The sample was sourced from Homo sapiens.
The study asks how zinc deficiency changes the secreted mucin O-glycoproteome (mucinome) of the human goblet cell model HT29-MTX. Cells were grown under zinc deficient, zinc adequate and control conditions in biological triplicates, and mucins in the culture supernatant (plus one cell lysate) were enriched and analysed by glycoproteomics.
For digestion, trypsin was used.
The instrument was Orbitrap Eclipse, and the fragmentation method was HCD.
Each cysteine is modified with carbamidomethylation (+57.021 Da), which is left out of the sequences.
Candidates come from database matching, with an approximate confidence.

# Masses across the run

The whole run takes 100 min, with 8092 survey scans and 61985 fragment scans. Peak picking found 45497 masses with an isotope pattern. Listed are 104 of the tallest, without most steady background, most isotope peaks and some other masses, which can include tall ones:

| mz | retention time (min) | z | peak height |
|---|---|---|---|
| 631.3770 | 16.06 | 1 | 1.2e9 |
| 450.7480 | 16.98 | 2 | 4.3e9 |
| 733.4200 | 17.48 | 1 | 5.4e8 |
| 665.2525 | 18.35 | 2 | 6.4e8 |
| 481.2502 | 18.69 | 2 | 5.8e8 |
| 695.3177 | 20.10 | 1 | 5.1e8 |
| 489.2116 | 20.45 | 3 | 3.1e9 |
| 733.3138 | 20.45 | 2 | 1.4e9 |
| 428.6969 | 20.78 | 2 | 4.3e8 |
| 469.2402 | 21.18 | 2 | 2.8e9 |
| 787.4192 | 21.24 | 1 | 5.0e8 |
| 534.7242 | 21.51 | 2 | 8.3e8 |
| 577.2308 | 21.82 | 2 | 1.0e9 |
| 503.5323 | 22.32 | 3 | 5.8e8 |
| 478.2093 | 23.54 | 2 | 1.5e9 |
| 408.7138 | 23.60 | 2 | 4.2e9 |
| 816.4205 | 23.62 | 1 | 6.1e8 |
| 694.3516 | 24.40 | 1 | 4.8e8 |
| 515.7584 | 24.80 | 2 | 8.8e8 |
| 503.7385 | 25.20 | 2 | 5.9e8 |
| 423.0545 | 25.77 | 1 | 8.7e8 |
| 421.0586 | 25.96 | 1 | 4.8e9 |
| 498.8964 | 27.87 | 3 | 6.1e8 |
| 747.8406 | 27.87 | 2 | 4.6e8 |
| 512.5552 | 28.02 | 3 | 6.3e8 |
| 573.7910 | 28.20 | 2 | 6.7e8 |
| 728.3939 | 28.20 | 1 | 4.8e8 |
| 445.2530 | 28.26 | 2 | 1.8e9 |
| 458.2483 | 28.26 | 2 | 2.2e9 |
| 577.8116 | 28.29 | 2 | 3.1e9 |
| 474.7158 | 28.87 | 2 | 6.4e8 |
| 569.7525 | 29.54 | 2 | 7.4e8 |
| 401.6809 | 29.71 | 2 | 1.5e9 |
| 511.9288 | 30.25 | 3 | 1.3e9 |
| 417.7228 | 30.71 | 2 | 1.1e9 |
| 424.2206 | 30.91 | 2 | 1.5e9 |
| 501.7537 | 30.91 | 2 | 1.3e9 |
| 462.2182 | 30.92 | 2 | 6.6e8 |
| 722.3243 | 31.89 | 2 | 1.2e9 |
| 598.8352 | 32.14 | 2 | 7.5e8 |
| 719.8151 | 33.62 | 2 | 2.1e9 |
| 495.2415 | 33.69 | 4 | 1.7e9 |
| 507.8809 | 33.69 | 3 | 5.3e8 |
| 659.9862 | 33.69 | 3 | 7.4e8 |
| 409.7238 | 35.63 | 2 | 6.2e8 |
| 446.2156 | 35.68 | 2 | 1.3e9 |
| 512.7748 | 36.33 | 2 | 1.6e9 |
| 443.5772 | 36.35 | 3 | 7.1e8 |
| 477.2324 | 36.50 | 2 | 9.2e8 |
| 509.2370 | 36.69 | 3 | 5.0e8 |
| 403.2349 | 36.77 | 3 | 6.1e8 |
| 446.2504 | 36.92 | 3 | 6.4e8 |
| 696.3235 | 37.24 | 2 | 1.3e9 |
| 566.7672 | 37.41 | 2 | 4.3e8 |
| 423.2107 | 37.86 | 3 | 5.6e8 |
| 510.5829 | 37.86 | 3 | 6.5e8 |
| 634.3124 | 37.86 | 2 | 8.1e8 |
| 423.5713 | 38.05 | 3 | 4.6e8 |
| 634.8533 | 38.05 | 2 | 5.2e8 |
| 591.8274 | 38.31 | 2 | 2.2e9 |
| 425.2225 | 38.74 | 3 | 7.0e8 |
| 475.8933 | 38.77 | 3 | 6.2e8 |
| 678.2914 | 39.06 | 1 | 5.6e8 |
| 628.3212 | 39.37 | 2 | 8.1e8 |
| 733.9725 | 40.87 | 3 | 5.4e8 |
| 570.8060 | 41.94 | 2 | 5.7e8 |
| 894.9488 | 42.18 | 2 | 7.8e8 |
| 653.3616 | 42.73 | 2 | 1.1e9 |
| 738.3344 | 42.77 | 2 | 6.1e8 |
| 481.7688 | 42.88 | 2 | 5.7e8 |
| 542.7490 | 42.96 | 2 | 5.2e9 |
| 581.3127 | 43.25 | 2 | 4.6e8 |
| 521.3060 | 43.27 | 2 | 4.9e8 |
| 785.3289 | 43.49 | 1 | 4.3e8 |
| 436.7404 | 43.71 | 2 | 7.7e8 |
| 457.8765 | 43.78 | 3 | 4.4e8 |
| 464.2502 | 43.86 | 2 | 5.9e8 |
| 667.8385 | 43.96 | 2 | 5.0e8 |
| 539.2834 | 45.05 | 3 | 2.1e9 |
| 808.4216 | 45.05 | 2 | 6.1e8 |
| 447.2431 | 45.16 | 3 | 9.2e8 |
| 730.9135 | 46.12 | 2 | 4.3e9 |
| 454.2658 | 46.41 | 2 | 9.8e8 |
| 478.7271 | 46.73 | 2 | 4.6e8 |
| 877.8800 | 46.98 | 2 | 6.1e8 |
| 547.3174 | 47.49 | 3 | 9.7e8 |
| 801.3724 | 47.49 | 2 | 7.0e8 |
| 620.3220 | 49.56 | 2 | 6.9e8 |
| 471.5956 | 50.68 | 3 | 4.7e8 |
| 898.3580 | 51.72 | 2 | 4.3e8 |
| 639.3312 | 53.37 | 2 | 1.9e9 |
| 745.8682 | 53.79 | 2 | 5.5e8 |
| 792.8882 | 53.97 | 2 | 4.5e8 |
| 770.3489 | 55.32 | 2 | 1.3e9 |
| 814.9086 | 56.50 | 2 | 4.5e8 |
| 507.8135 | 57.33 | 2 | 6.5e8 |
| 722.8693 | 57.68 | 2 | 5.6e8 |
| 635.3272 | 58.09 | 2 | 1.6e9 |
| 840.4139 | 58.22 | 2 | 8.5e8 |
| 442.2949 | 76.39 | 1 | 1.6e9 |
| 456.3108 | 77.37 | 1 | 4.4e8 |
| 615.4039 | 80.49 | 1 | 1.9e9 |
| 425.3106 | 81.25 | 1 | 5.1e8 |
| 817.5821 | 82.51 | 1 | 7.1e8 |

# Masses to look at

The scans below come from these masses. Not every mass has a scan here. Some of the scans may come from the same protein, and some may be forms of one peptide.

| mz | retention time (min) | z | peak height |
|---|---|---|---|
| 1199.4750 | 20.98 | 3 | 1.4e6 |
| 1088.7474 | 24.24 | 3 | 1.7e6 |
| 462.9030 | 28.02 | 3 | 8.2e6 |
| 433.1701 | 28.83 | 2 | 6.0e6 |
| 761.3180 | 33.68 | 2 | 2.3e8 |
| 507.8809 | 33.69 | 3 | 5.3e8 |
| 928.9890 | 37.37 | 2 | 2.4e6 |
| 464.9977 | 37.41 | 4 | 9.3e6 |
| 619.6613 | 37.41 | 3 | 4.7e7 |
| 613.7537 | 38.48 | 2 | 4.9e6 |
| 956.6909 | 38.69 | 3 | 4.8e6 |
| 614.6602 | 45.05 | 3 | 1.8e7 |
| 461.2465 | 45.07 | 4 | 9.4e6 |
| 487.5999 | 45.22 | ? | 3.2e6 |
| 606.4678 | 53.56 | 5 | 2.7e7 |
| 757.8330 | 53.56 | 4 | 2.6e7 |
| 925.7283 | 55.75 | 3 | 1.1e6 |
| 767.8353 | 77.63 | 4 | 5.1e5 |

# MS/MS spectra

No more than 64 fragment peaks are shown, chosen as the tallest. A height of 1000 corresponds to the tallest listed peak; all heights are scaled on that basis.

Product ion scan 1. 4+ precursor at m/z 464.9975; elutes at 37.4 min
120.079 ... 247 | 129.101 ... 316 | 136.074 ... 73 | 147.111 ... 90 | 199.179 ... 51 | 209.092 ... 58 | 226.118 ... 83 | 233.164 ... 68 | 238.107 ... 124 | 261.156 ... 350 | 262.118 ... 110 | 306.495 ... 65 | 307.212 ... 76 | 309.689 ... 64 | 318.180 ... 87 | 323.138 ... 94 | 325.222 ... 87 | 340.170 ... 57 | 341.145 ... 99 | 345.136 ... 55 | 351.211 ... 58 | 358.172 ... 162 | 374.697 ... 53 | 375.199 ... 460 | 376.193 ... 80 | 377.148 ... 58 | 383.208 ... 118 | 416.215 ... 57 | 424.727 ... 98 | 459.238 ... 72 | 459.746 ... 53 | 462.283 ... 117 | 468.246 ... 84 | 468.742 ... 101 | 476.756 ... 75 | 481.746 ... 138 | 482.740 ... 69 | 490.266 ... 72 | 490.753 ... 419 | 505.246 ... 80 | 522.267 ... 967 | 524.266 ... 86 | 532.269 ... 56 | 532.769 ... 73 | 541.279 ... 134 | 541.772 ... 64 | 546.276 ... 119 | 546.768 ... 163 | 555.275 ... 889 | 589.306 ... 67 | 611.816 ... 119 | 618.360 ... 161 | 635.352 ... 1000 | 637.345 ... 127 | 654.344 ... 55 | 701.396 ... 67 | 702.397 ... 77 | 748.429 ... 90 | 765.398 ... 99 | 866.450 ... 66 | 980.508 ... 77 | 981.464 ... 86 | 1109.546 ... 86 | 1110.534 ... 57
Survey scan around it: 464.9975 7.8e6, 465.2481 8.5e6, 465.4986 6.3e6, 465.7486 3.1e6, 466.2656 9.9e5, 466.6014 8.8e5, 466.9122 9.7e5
Assignments:
mz,ion
120.079,Imm-F
129.101,y1-H2O
147.111,y1
261.156,y2
262.118,internal-FN
307.212,b3-H2O
309.689,b6++
318.180,y5++
325.222,b3
358.172,y3-NH3
374.697,b7-NH3++
375.199,y3
383.208,b7++
424.727,b8-H2O++
462.283,b4
481.746,b9-H2O++
490.753,b9++
505.246,y4-NH3
522.267,y4
555.275,b10++
611.816,b11++
635.352,y5
748.429,y6
866.450,b8
980.508,b9
1109.546,b10
Matches:
1. KPVHGVM(ox)TNEIIFNNK | 0.99
Protein: Mucin-5AC (MUC5AC, P98088)

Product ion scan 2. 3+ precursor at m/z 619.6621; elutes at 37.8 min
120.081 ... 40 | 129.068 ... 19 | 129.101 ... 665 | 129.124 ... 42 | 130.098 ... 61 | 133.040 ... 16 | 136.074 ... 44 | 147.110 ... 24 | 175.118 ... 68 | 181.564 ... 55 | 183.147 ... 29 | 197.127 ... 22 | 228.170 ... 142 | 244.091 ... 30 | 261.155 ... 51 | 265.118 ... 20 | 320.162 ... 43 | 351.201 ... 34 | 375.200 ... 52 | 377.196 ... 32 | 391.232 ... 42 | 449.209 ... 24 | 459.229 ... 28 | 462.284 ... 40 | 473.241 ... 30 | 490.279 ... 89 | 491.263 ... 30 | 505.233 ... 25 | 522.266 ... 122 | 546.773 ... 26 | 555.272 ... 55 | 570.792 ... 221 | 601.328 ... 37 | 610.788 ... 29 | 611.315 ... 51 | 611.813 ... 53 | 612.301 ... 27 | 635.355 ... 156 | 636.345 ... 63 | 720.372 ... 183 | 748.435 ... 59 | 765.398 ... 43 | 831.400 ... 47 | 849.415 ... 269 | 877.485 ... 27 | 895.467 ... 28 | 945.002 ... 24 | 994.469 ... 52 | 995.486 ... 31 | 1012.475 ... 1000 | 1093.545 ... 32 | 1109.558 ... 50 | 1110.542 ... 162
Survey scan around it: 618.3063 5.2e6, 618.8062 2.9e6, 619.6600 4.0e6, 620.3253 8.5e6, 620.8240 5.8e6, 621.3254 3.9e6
Same neutral mass as scan 1, in a different charge state and at about the same time. Recurring here: scan 1's b10, b10++, b11++, y2, y3, y4, y5 and y6.
Assignments:
mz,ion
120.081,Imm-F
129.101,y1-H2O
261.155,y2
375.200,y3
462.284,b4
505.233,y4-NH3
522.266,y4
555.272,b10++
611.813,b11++
635.355,y5
748.435,y6
765.398,b7
849.415,b8-NH3
877.485,y7
1109.558,b10
Matches:
1. KPVHGVM(ox)TNEIIFNNK | 0.99
Protein: Mucin-5AC (MUC5AC, P98088)
Further peaks fit a co-eluting peptide: VKYETELAMR (2+), giving y1 175.118, b2 228.170, y3 377.196, b3 391.232, y4 490.279, y6 720.372, y8 1012.475

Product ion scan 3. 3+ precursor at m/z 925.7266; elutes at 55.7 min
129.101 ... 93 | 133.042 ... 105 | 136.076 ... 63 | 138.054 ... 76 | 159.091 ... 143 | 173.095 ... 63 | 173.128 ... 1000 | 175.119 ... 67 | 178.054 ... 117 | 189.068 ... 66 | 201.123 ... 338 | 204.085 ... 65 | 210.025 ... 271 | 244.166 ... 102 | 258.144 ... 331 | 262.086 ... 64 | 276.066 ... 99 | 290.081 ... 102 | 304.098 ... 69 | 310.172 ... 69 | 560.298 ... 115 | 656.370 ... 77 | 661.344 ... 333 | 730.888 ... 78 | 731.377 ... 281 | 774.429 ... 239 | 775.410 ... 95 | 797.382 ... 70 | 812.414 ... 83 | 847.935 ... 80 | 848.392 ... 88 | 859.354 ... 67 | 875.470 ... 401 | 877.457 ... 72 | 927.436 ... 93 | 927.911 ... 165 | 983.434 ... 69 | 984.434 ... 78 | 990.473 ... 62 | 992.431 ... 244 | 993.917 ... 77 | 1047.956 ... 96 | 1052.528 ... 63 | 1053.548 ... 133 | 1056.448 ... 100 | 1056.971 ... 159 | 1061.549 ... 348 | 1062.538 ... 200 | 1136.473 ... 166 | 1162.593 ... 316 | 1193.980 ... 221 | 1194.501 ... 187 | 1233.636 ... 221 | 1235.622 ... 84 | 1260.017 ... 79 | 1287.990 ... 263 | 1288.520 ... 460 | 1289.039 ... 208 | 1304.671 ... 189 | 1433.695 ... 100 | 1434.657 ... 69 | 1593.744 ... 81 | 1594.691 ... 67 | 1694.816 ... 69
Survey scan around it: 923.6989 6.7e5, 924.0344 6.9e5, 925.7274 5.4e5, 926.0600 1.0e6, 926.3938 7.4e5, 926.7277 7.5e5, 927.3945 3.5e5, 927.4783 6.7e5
Assignments:
mz,ion
129.101,y1-H2O
133.042,Imm-C(cam)
159.091,Imm-W
173.128,a2
189.068,internal-GM
201.123,b2
244.166,y2
258.144,b3
262.086,internal-CT
276.066,internal-DC
290.081,internal-EC
560.298,y4
661.344,y5
774.429,y6
797.382,y13++
875.470,y7
927.911,y15++
983.434,y16-H2O++
992.431,y16++
1047.956,y17-NH3++
1056.448,y17++
1061.549,y8
1136.473,y18++
1162.593,y9
1193.980,y19++
1233.636,y10
1304.671,y11
1433.695,y12
1593.744,y13
1694.816,y14
Matches:
1. TVGMDCQECTCEAATWTLTCRPK | 0.99
Protein: Mucin-5AC (MUC5AC, P98088)

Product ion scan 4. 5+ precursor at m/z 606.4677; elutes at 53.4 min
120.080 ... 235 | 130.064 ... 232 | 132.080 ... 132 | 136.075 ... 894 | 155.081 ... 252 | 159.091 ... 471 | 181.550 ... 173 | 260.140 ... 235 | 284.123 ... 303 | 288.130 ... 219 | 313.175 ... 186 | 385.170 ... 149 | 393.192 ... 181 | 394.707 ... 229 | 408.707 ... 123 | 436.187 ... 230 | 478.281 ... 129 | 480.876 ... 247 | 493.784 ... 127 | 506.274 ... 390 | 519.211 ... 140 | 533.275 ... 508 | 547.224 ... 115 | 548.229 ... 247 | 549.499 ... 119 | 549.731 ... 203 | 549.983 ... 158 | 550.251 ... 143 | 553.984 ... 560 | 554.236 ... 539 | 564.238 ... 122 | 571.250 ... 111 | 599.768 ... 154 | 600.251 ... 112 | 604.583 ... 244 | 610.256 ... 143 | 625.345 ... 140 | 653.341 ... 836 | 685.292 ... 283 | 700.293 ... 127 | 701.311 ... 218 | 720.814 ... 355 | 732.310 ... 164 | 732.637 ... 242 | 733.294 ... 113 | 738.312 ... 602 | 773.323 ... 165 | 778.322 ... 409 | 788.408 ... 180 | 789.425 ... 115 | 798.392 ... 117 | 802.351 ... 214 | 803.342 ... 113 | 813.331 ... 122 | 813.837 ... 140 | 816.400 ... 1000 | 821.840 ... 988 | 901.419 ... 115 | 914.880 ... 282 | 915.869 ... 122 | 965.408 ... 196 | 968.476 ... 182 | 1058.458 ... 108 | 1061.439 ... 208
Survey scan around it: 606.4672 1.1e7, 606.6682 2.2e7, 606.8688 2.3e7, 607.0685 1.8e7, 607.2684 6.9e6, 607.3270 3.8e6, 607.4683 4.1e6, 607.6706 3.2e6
Assignments:
mz,ion
120.080,Imm-F
136.075,Imm-Y
155.081,internal-PG
159.091,Imm-W
284.123,internal-PGE
385.170,internal-PGET
393.192,b4
408.707,b7++
436.187,y3
478.281,a5
480.876,y12+++
506.274,b5
519.211,y13+++
547.224,y4-NH3
548.229,y14+++
564.238,y4
571.250,internal-PGETW
599.768,y9++
610.256,y15+++
625.345,a6
653.341,b6
685.292,y11++
701.311,y5
720.814,y12++
738.312,y19+++
778.322,y13++
788.408,a7
798.392,b7-H2O
802.351,y6
813.331,y14-NH3++
813.837,y14-NH3++ isotope
816.400,b7
821.840,y14++
901.419,y7
914.880,y15++
965.408,y16++
1061.439,y8
Matches:
1. SPAHLFYPGETWSDAGNHCVTHQCEK | 0.99
Protein: Mucin-5AC (MUC5AC, P98088)

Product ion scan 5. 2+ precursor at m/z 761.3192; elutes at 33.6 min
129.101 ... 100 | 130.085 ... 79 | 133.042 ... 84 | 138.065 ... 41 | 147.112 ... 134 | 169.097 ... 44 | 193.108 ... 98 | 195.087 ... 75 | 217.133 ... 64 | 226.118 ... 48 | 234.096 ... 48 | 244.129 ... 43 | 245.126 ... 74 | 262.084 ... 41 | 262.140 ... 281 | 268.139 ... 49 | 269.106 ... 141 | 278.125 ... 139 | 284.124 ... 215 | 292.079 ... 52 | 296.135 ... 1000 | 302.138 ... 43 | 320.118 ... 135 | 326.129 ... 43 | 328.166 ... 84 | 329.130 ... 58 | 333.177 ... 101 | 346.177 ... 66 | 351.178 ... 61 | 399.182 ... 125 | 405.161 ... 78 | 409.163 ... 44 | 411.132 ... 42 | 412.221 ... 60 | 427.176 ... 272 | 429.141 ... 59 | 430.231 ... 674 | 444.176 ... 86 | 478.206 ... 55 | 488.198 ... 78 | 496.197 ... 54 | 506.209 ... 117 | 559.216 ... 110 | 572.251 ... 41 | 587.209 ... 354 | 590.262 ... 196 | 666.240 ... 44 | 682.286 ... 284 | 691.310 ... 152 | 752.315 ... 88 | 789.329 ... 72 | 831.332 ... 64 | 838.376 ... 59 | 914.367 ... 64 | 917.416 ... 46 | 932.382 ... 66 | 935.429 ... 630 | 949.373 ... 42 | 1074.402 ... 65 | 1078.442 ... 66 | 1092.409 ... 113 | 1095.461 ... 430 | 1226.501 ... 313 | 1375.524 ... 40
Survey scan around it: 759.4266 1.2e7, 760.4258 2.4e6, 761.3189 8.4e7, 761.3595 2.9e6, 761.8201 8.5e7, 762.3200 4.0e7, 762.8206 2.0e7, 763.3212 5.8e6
Assignments:
mz,ion
129.101,y1-H2O
130.085,y1-NH3
133.042,Imm-C(cam)
147.112,y1
169.097,internal-PA
195.087,internal-GH
244.129,y2-H2O
262.084,internal-TC
262.140,y2
268.139,a3
269.106,internal-HM
278.125,b3-H2O
284.124,internal-PAD
292.079,internal-MC
296.135,b3
326.129,internal-GHM
328.166,internal-PFT-H2O
329.130,internal-CPA
333.177,y3
346.177,internal-PFT
399.182,a4
405.161,internal-CPF
409.163,b4-H2O
412.221,y4-H2O
427.176,b4
429.141,internal-HMC
430.231,y4
506.209,internal-CPFT
559.216,a5
572.251,y5-H2O
587.209,b5
590.262,y5
682.286,y11++
691.310,y6
752.315,precursor-H2O++
831.332,b7
838.376,y7
914.367,b8-H2O
917.416,y8-H2O
932.382,b8
935.429,y8
1074.402,b9-H2O
1078.442,y9-NH3
1092.409,b9
1095.461,y9
1226.501,y10
1375.524,b12
Matches:
1. TGHMCPFTCPADK | 0.99
Protein: Mucin-5AC (MUC5AC, P98088)

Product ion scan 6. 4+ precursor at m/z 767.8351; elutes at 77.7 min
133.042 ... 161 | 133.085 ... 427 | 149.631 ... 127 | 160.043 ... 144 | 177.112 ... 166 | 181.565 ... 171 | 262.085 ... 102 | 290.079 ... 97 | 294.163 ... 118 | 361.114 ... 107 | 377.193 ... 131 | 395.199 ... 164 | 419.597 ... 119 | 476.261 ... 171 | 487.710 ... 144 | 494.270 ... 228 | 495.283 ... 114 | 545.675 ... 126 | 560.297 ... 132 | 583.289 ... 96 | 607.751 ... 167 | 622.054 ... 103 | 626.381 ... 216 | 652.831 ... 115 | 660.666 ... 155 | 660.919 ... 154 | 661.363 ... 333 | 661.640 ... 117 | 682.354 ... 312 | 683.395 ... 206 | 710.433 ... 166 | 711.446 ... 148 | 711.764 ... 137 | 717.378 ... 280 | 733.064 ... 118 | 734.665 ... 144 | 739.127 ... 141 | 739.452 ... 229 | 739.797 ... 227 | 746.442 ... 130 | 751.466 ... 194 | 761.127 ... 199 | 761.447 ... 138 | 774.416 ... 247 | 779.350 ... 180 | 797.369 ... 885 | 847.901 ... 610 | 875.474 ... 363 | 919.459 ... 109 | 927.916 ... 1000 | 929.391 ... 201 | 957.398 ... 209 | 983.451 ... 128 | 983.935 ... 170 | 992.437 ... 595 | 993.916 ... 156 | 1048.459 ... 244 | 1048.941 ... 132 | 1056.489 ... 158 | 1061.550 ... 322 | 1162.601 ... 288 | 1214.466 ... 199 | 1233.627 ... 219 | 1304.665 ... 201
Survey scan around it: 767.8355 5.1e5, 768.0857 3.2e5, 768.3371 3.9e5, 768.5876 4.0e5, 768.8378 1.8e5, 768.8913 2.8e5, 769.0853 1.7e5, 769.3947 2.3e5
Relative to scan 3, this peptide measures about 293.15 Da heavier. Shared peaks include that scan's y6, y7, y8, y9, y10, y11, y15++ and y16++. Shifted by that mass: that scan's b2 to 494.270 (b5 here).
Assignments:
mz,ion
133.042,Imm-C(cam)
262.085,internal-CT
290.079,internal-EC
361.114,internal-CEA
377.193,b4-H2O
395.199,b4
476.261,b5-H2O
494.270,b5
560.297,y4
607.751,b11++
652.831,y11++
774.416,y6
779.350,b8-H2O
797.369,b8
847.901,y14++
875.474,y7
927.916,y15++
929.391,a9
957.398,b9
983.451,y16-H2O++
983.935,y16-NH3++
992.437,y16++
1056.489,y17++
1061.550,y8
1162.601,y9
1233.627,y10
1304.665,y11
Matches:
1. VGHTVGMDCQECTCEAATWTLTCRPK | 0.99
Protein: Mucin-5AC (MUC5AC, P98088)

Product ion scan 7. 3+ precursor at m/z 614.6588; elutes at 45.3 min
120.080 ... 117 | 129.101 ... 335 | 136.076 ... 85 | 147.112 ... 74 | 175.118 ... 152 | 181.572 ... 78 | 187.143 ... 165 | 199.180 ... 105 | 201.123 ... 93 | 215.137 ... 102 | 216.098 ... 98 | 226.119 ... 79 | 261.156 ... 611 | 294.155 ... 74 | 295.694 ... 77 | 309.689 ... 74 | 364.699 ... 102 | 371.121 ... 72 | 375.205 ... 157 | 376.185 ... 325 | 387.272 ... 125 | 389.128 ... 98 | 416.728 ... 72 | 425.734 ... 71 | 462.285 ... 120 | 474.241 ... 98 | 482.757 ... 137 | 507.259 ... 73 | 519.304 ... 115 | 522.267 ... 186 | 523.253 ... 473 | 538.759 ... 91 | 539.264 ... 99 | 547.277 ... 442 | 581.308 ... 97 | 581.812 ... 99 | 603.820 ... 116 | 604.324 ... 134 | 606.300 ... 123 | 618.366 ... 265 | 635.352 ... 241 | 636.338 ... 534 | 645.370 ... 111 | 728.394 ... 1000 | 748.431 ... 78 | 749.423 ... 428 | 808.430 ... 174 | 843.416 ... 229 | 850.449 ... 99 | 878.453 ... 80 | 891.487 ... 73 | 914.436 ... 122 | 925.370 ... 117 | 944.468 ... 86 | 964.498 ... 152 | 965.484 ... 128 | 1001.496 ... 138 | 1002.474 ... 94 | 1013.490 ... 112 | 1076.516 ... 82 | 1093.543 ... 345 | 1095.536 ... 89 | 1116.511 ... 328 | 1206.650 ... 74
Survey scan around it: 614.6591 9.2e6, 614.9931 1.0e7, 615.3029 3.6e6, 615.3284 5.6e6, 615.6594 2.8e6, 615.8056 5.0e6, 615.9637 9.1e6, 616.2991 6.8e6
Compared with scan 1, the neutral mass is about 15.01 Da lighter. The peaks in common include that scan's b4, b6++, y1 and y2.
Assignments:
mz,ion
120.080,Imm-F
129.101,y1-H2O
147.112,y1
216.098,internal-TN
261.156,y2
294.155,internal-VHG
309.689,b6++
375.205,b7++
376.185,y3
416.728,b8-H2O++
425.734,b8++
462.285,b4
474.241,b9-NH3++
482.757,b9++
519.304,b5
523.253,y4
538.759,b10-NH3++
539.264,b10-NH3++ isotope
547.277,b10++
603.820,b11++
604.324,b11++ isotope
618.366,b6
636.338,y5
749.423,b7
850.449,b8
878.453,y7
964.498,b9
1076.516,b10-NH3
1093.543,b10
1206.650,b11
Matches:
1. KPVHGVMTNEIIFN(deam)NK | 0.85
2. KPVHGVMTNEIIFNNK picked at isotope +1 | 0.10
Protein: Mucin-5AC (MUC5AC, P98088)

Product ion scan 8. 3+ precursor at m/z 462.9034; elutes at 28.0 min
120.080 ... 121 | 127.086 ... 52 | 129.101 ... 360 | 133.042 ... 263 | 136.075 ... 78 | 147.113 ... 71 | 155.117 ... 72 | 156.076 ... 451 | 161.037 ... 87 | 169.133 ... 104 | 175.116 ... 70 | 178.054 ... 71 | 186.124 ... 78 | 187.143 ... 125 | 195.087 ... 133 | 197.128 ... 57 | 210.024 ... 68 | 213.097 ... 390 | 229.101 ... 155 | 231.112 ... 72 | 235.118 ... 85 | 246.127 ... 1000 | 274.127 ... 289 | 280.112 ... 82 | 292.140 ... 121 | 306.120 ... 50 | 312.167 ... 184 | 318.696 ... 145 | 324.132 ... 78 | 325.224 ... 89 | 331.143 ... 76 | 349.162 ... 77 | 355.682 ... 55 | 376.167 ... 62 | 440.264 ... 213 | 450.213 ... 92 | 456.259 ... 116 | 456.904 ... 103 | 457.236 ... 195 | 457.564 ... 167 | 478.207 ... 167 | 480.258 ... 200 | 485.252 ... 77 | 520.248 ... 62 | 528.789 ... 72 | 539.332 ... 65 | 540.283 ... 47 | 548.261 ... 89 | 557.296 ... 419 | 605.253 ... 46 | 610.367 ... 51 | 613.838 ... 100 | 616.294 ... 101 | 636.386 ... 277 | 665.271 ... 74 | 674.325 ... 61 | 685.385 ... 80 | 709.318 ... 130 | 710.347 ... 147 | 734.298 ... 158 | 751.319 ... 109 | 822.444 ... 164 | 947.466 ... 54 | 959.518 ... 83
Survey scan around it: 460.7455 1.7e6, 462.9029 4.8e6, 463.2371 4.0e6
Assignments:
mz,ion
133.042,a1
156.076,y1
169.133,internal-PV-CO
195.087,y2-H2O
197.128,internal-PV
213.097,y2
235.118,internal-PH
246.127,a2
274.127,b2
292.140,internal-GPH
306.120,internal-HGE-H2O
312.167,y3
318.696,y6++
324.132,internal-HGE
325.224,internal-PVK
331.143,b3
349.162,internal-GPHG
376.167,b7++
440.264,y4
456.904,precursor-H2O+++
457.236,precursor-NH3+++
480.258,y9++
528.789,y10++
539.332,y5
557.296,y11++
613.838,y12++
636.386,y6
751.319,b7
822.444,y8
959.518,y9
Matches:
1. CLGPHGEPVKVGH | 0.99
Protein: Mucin-5AC (MUC5AC, P98088)

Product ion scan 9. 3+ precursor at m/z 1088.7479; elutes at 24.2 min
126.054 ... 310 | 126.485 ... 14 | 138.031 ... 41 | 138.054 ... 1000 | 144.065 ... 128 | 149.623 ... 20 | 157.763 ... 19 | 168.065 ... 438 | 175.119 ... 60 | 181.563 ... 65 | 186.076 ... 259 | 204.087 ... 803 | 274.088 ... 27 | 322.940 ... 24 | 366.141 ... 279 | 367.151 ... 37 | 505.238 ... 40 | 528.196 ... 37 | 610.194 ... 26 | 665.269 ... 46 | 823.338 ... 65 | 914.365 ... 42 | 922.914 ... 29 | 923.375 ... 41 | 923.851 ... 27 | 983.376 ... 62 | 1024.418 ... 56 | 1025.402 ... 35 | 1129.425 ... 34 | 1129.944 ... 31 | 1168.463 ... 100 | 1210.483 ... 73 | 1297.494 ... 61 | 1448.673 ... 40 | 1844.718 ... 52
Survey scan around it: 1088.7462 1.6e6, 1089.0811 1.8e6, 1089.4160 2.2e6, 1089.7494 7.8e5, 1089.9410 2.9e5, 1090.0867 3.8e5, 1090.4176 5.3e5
Assignments: -
Matches: no reliable match

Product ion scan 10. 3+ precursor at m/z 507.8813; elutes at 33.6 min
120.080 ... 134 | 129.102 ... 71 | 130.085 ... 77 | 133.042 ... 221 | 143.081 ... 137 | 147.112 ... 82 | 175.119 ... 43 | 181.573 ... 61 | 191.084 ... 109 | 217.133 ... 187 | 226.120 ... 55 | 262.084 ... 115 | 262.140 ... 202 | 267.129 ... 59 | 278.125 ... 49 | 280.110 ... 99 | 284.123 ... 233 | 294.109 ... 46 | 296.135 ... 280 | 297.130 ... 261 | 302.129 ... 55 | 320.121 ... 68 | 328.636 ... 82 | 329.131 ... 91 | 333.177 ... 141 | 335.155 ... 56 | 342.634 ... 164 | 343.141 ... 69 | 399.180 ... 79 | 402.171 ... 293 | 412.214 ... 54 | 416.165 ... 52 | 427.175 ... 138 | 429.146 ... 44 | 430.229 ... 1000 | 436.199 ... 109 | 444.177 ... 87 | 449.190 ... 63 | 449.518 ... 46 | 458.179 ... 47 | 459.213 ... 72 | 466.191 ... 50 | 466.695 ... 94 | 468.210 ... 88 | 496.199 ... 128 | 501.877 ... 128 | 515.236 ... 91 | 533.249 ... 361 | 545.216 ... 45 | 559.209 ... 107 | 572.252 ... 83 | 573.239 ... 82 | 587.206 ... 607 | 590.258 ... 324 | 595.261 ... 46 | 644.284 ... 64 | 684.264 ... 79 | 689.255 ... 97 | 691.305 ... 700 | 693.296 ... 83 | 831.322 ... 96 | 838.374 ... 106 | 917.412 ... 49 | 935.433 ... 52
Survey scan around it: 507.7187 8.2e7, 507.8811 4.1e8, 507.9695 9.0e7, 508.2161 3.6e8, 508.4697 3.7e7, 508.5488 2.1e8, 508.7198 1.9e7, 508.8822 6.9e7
The same neutral mass as scan 5, in a different charge state and at about the same time. The peaks in common include that scan's y1, y2, y3, y4, y5, y6, y7 and y8.
Assignments:
mz,ion
120.080,Imm-F
129.102,y1-H2O
130.085,y1-NH3
133.042,Imm-C(cam)
147.112,y1
262.084,internal-TC
262.140,y2
278.125,b3-H2O
284.123,internal-PAD
294.109,b5++
296.135,b3
333.177,y3
342.634,b6++
399.180,a4
412.214,y4-H2O
416.165,b7++
427.175,b4
430.229,y4
459.213,y8-H2O++
466.695,b8++
468.210,y8++
501.877,precursor-H2O+++
559.209,a5
572.252,y5-H2O
573.239,y5-NH3
587.206,b5
590.258,y5
684.264,b6
691.305,y6
831.322,b7
838.374,y7
917.412,y8-H2O
935.433,y8
Matches:
1. TGHMCPFTCPADK | 0.99
Protein: Mucin-5AC (MUC5AC, P98088)

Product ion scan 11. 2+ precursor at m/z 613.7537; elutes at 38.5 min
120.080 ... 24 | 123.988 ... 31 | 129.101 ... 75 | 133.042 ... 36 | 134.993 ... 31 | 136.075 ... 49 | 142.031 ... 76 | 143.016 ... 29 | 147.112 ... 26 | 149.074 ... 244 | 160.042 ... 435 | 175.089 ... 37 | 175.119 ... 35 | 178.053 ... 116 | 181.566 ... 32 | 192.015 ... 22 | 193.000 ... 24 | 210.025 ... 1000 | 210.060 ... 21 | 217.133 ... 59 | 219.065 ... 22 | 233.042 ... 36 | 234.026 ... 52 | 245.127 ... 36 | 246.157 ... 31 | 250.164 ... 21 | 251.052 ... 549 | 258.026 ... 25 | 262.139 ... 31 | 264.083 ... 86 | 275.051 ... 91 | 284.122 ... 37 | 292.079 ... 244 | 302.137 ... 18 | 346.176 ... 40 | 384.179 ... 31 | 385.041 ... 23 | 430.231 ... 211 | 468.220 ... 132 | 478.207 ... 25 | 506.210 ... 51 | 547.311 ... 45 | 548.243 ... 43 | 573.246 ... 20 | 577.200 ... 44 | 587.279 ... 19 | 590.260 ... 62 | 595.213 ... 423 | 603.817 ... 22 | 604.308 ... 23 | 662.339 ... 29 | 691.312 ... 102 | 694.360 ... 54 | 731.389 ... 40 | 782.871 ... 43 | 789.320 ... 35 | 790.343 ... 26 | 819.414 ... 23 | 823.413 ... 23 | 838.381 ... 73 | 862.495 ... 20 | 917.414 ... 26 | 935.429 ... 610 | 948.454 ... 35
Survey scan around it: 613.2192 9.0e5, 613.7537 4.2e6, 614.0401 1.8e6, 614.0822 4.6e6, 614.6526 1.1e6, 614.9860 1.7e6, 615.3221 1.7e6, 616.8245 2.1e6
Relative to scan 10, the neutral mass is about 295.13 Da lighter. Recurring here: that scan's y1, y2, y4, y5, y6, y7, y8 and y8++. Shifted by that mass: that scan's b5 to 292.079 (b2 here).
Assignments:
mz,ion
120.080,Imm-F
129.101,y1-H2O
133.042,Imm-C(cam)
147.112,y1
262.139,y2
264.083,a2
292.079,b2
346.176,internal-PFT
430.231,y4
468.220,y8++
506.210,internal-CPFT
548.243,y9++
590.260,y5
691.312,y6
838.381,y7
917.414,y8-H2O
935.429,y8
Matches:
1. MCPFTCPADK | 0.99
Protein: Mucin-5AC (MUC5AC, P98088)

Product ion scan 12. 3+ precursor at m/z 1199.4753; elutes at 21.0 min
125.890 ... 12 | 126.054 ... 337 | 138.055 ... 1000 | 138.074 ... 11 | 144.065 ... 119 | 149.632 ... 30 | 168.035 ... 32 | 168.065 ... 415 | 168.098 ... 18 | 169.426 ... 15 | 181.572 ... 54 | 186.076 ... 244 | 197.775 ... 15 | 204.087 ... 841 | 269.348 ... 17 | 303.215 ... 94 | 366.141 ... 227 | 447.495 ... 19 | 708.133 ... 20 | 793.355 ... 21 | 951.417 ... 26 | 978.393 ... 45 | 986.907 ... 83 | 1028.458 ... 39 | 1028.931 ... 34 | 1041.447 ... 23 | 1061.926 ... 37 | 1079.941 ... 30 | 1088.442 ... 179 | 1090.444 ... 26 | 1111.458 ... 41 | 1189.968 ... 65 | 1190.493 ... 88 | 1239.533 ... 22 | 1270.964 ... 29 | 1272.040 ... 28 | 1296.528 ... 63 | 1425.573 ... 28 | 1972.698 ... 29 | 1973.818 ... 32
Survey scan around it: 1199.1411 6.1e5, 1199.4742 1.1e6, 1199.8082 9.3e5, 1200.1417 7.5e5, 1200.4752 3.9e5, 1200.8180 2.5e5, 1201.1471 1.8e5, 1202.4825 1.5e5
Assignments:
mz,ion
138.055,ox HexNAc fragment
144.065,ox HexNAc fragment
168.065,ox HexNAc-2H2O
186.076,ox HexNAc-H2O
204.087,ox HexNAc
303.215,y2
366.141,ox HexHexNAc
793.355,y6
951.417,y8
986.907,Y0++
1088.442,Y1++
1111.458,y9
1239.533,y10
1296.528,y11
1425.573,y12
Matches:
1. FAN(HexNAc4Hex5)NTEGQCGTCTNDRK picked at isotope +1 | 0.90
Protein: Mucin-5AC (MUC5AC, P98088)

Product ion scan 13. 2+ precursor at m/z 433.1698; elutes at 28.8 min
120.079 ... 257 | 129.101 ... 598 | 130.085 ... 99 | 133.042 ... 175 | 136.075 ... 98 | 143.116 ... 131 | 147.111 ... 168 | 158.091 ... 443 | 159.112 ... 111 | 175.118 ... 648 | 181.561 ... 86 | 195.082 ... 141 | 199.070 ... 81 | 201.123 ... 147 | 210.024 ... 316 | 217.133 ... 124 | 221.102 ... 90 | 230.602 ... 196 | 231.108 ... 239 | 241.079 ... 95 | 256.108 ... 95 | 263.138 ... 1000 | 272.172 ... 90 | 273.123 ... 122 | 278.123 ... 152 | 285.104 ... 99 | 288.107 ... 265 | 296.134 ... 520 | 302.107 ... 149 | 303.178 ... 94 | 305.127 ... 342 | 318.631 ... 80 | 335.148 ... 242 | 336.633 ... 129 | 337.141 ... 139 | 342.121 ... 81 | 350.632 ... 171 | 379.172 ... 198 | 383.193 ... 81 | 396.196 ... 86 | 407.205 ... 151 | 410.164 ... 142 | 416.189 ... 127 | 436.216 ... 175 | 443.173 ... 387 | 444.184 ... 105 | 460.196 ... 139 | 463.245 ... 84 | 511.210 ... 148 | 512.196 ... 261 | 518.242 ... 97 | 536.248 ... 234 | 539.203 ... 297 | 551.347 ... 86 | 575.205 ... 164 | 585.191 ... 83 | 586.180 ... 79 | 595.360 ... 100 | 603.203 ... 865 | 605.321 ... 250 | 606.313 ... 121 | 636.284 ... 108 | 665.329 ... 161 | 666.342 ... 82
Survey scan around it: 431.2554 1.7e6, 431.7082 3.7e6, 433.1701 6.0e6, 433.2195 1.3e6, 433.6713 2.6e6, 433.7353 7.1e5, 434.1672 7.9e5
Assignments:
mz,ion
120.079,Imm-F
263.138,y2
278.123,b3-H2O
296.134,b3
302.107,b5++
350.632,b6++
379.172,b4-CH4SO
443.173,b4
539.203,b5-CH4SO
575.205,a5
585.191,b5-H2O
603.203,b5
Matches:
1. TGHM(ox)CPF | 0.90
Protein: Mucin-5AC (MUC5AC, P98088)

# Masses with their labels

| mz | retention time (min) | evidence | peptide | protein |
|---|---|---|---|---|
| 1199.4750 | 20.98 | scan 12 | FAN(HexNAc4Hex5)NTEGQCGTCTNDRK picked at isotope +1 | MUC5AC |
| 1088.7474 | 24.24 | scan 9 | unlabelled | - |
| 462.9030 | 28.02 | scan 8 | CLGPHGEPVKVGH | MUC5AC |
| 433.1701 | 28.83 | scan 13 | TGHM(ox)CPF | MUC5AC |
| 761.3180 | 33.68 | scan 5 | TGHMCPFTCPADK | MUC5AC |
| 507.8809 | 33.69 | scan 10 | TGHMCPFTCPADK | MUC5AC |
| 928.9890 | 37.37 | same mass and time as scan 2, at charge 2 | KPVHGVM(ox)TNEIIFNNK | MUC5AC |
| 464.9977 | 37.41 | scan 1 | KPVHGVM(ox)TNEIIFNNK | MUC5AC |
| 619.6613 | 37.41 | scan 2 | KPVHGVM(ox)TNEIIFNNK | MUC5AC |
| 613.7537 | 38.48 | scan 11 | MCPFTCPADK | MUC5AC |
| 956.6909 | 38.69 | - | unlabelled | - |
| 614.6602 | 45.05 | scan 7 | KPVHGVMTNEIIFN(deam)NK | MUC5AC |
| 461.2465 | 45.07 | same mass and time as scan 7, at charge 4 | KPVHGVMTNEIIFN(deam)NK | MUC5AC |
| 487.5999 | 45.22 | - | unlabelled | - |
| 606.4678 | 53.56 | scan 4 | SPAHLFYPGETWSDAGNHCVTHQCEK | MUC5AC |
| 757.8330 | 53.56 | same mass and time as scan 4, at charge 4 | SPAHLFYPGETWSDAGNHCVTHQCEK | MUC5AC |
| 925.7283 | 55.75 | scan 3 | TVGMDCQECTCEAATWTLTCRPK | MUC5AC |
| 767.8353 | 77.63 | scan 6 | VGHTVGMDCQECTCEAATWTLTCRPK | MUC5AC |

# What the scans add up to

- Scans 1, 2, 3, 4, 5, 6, 7, 8, 10, 11, 12 and 13: 9 peptides of Mucin-5AC (MUC5AC, P98088). These scans cover residues 4993-5008, 5055-5071, 5208-5220, 5278-5313 and 5459-5484 of its 5654 residues.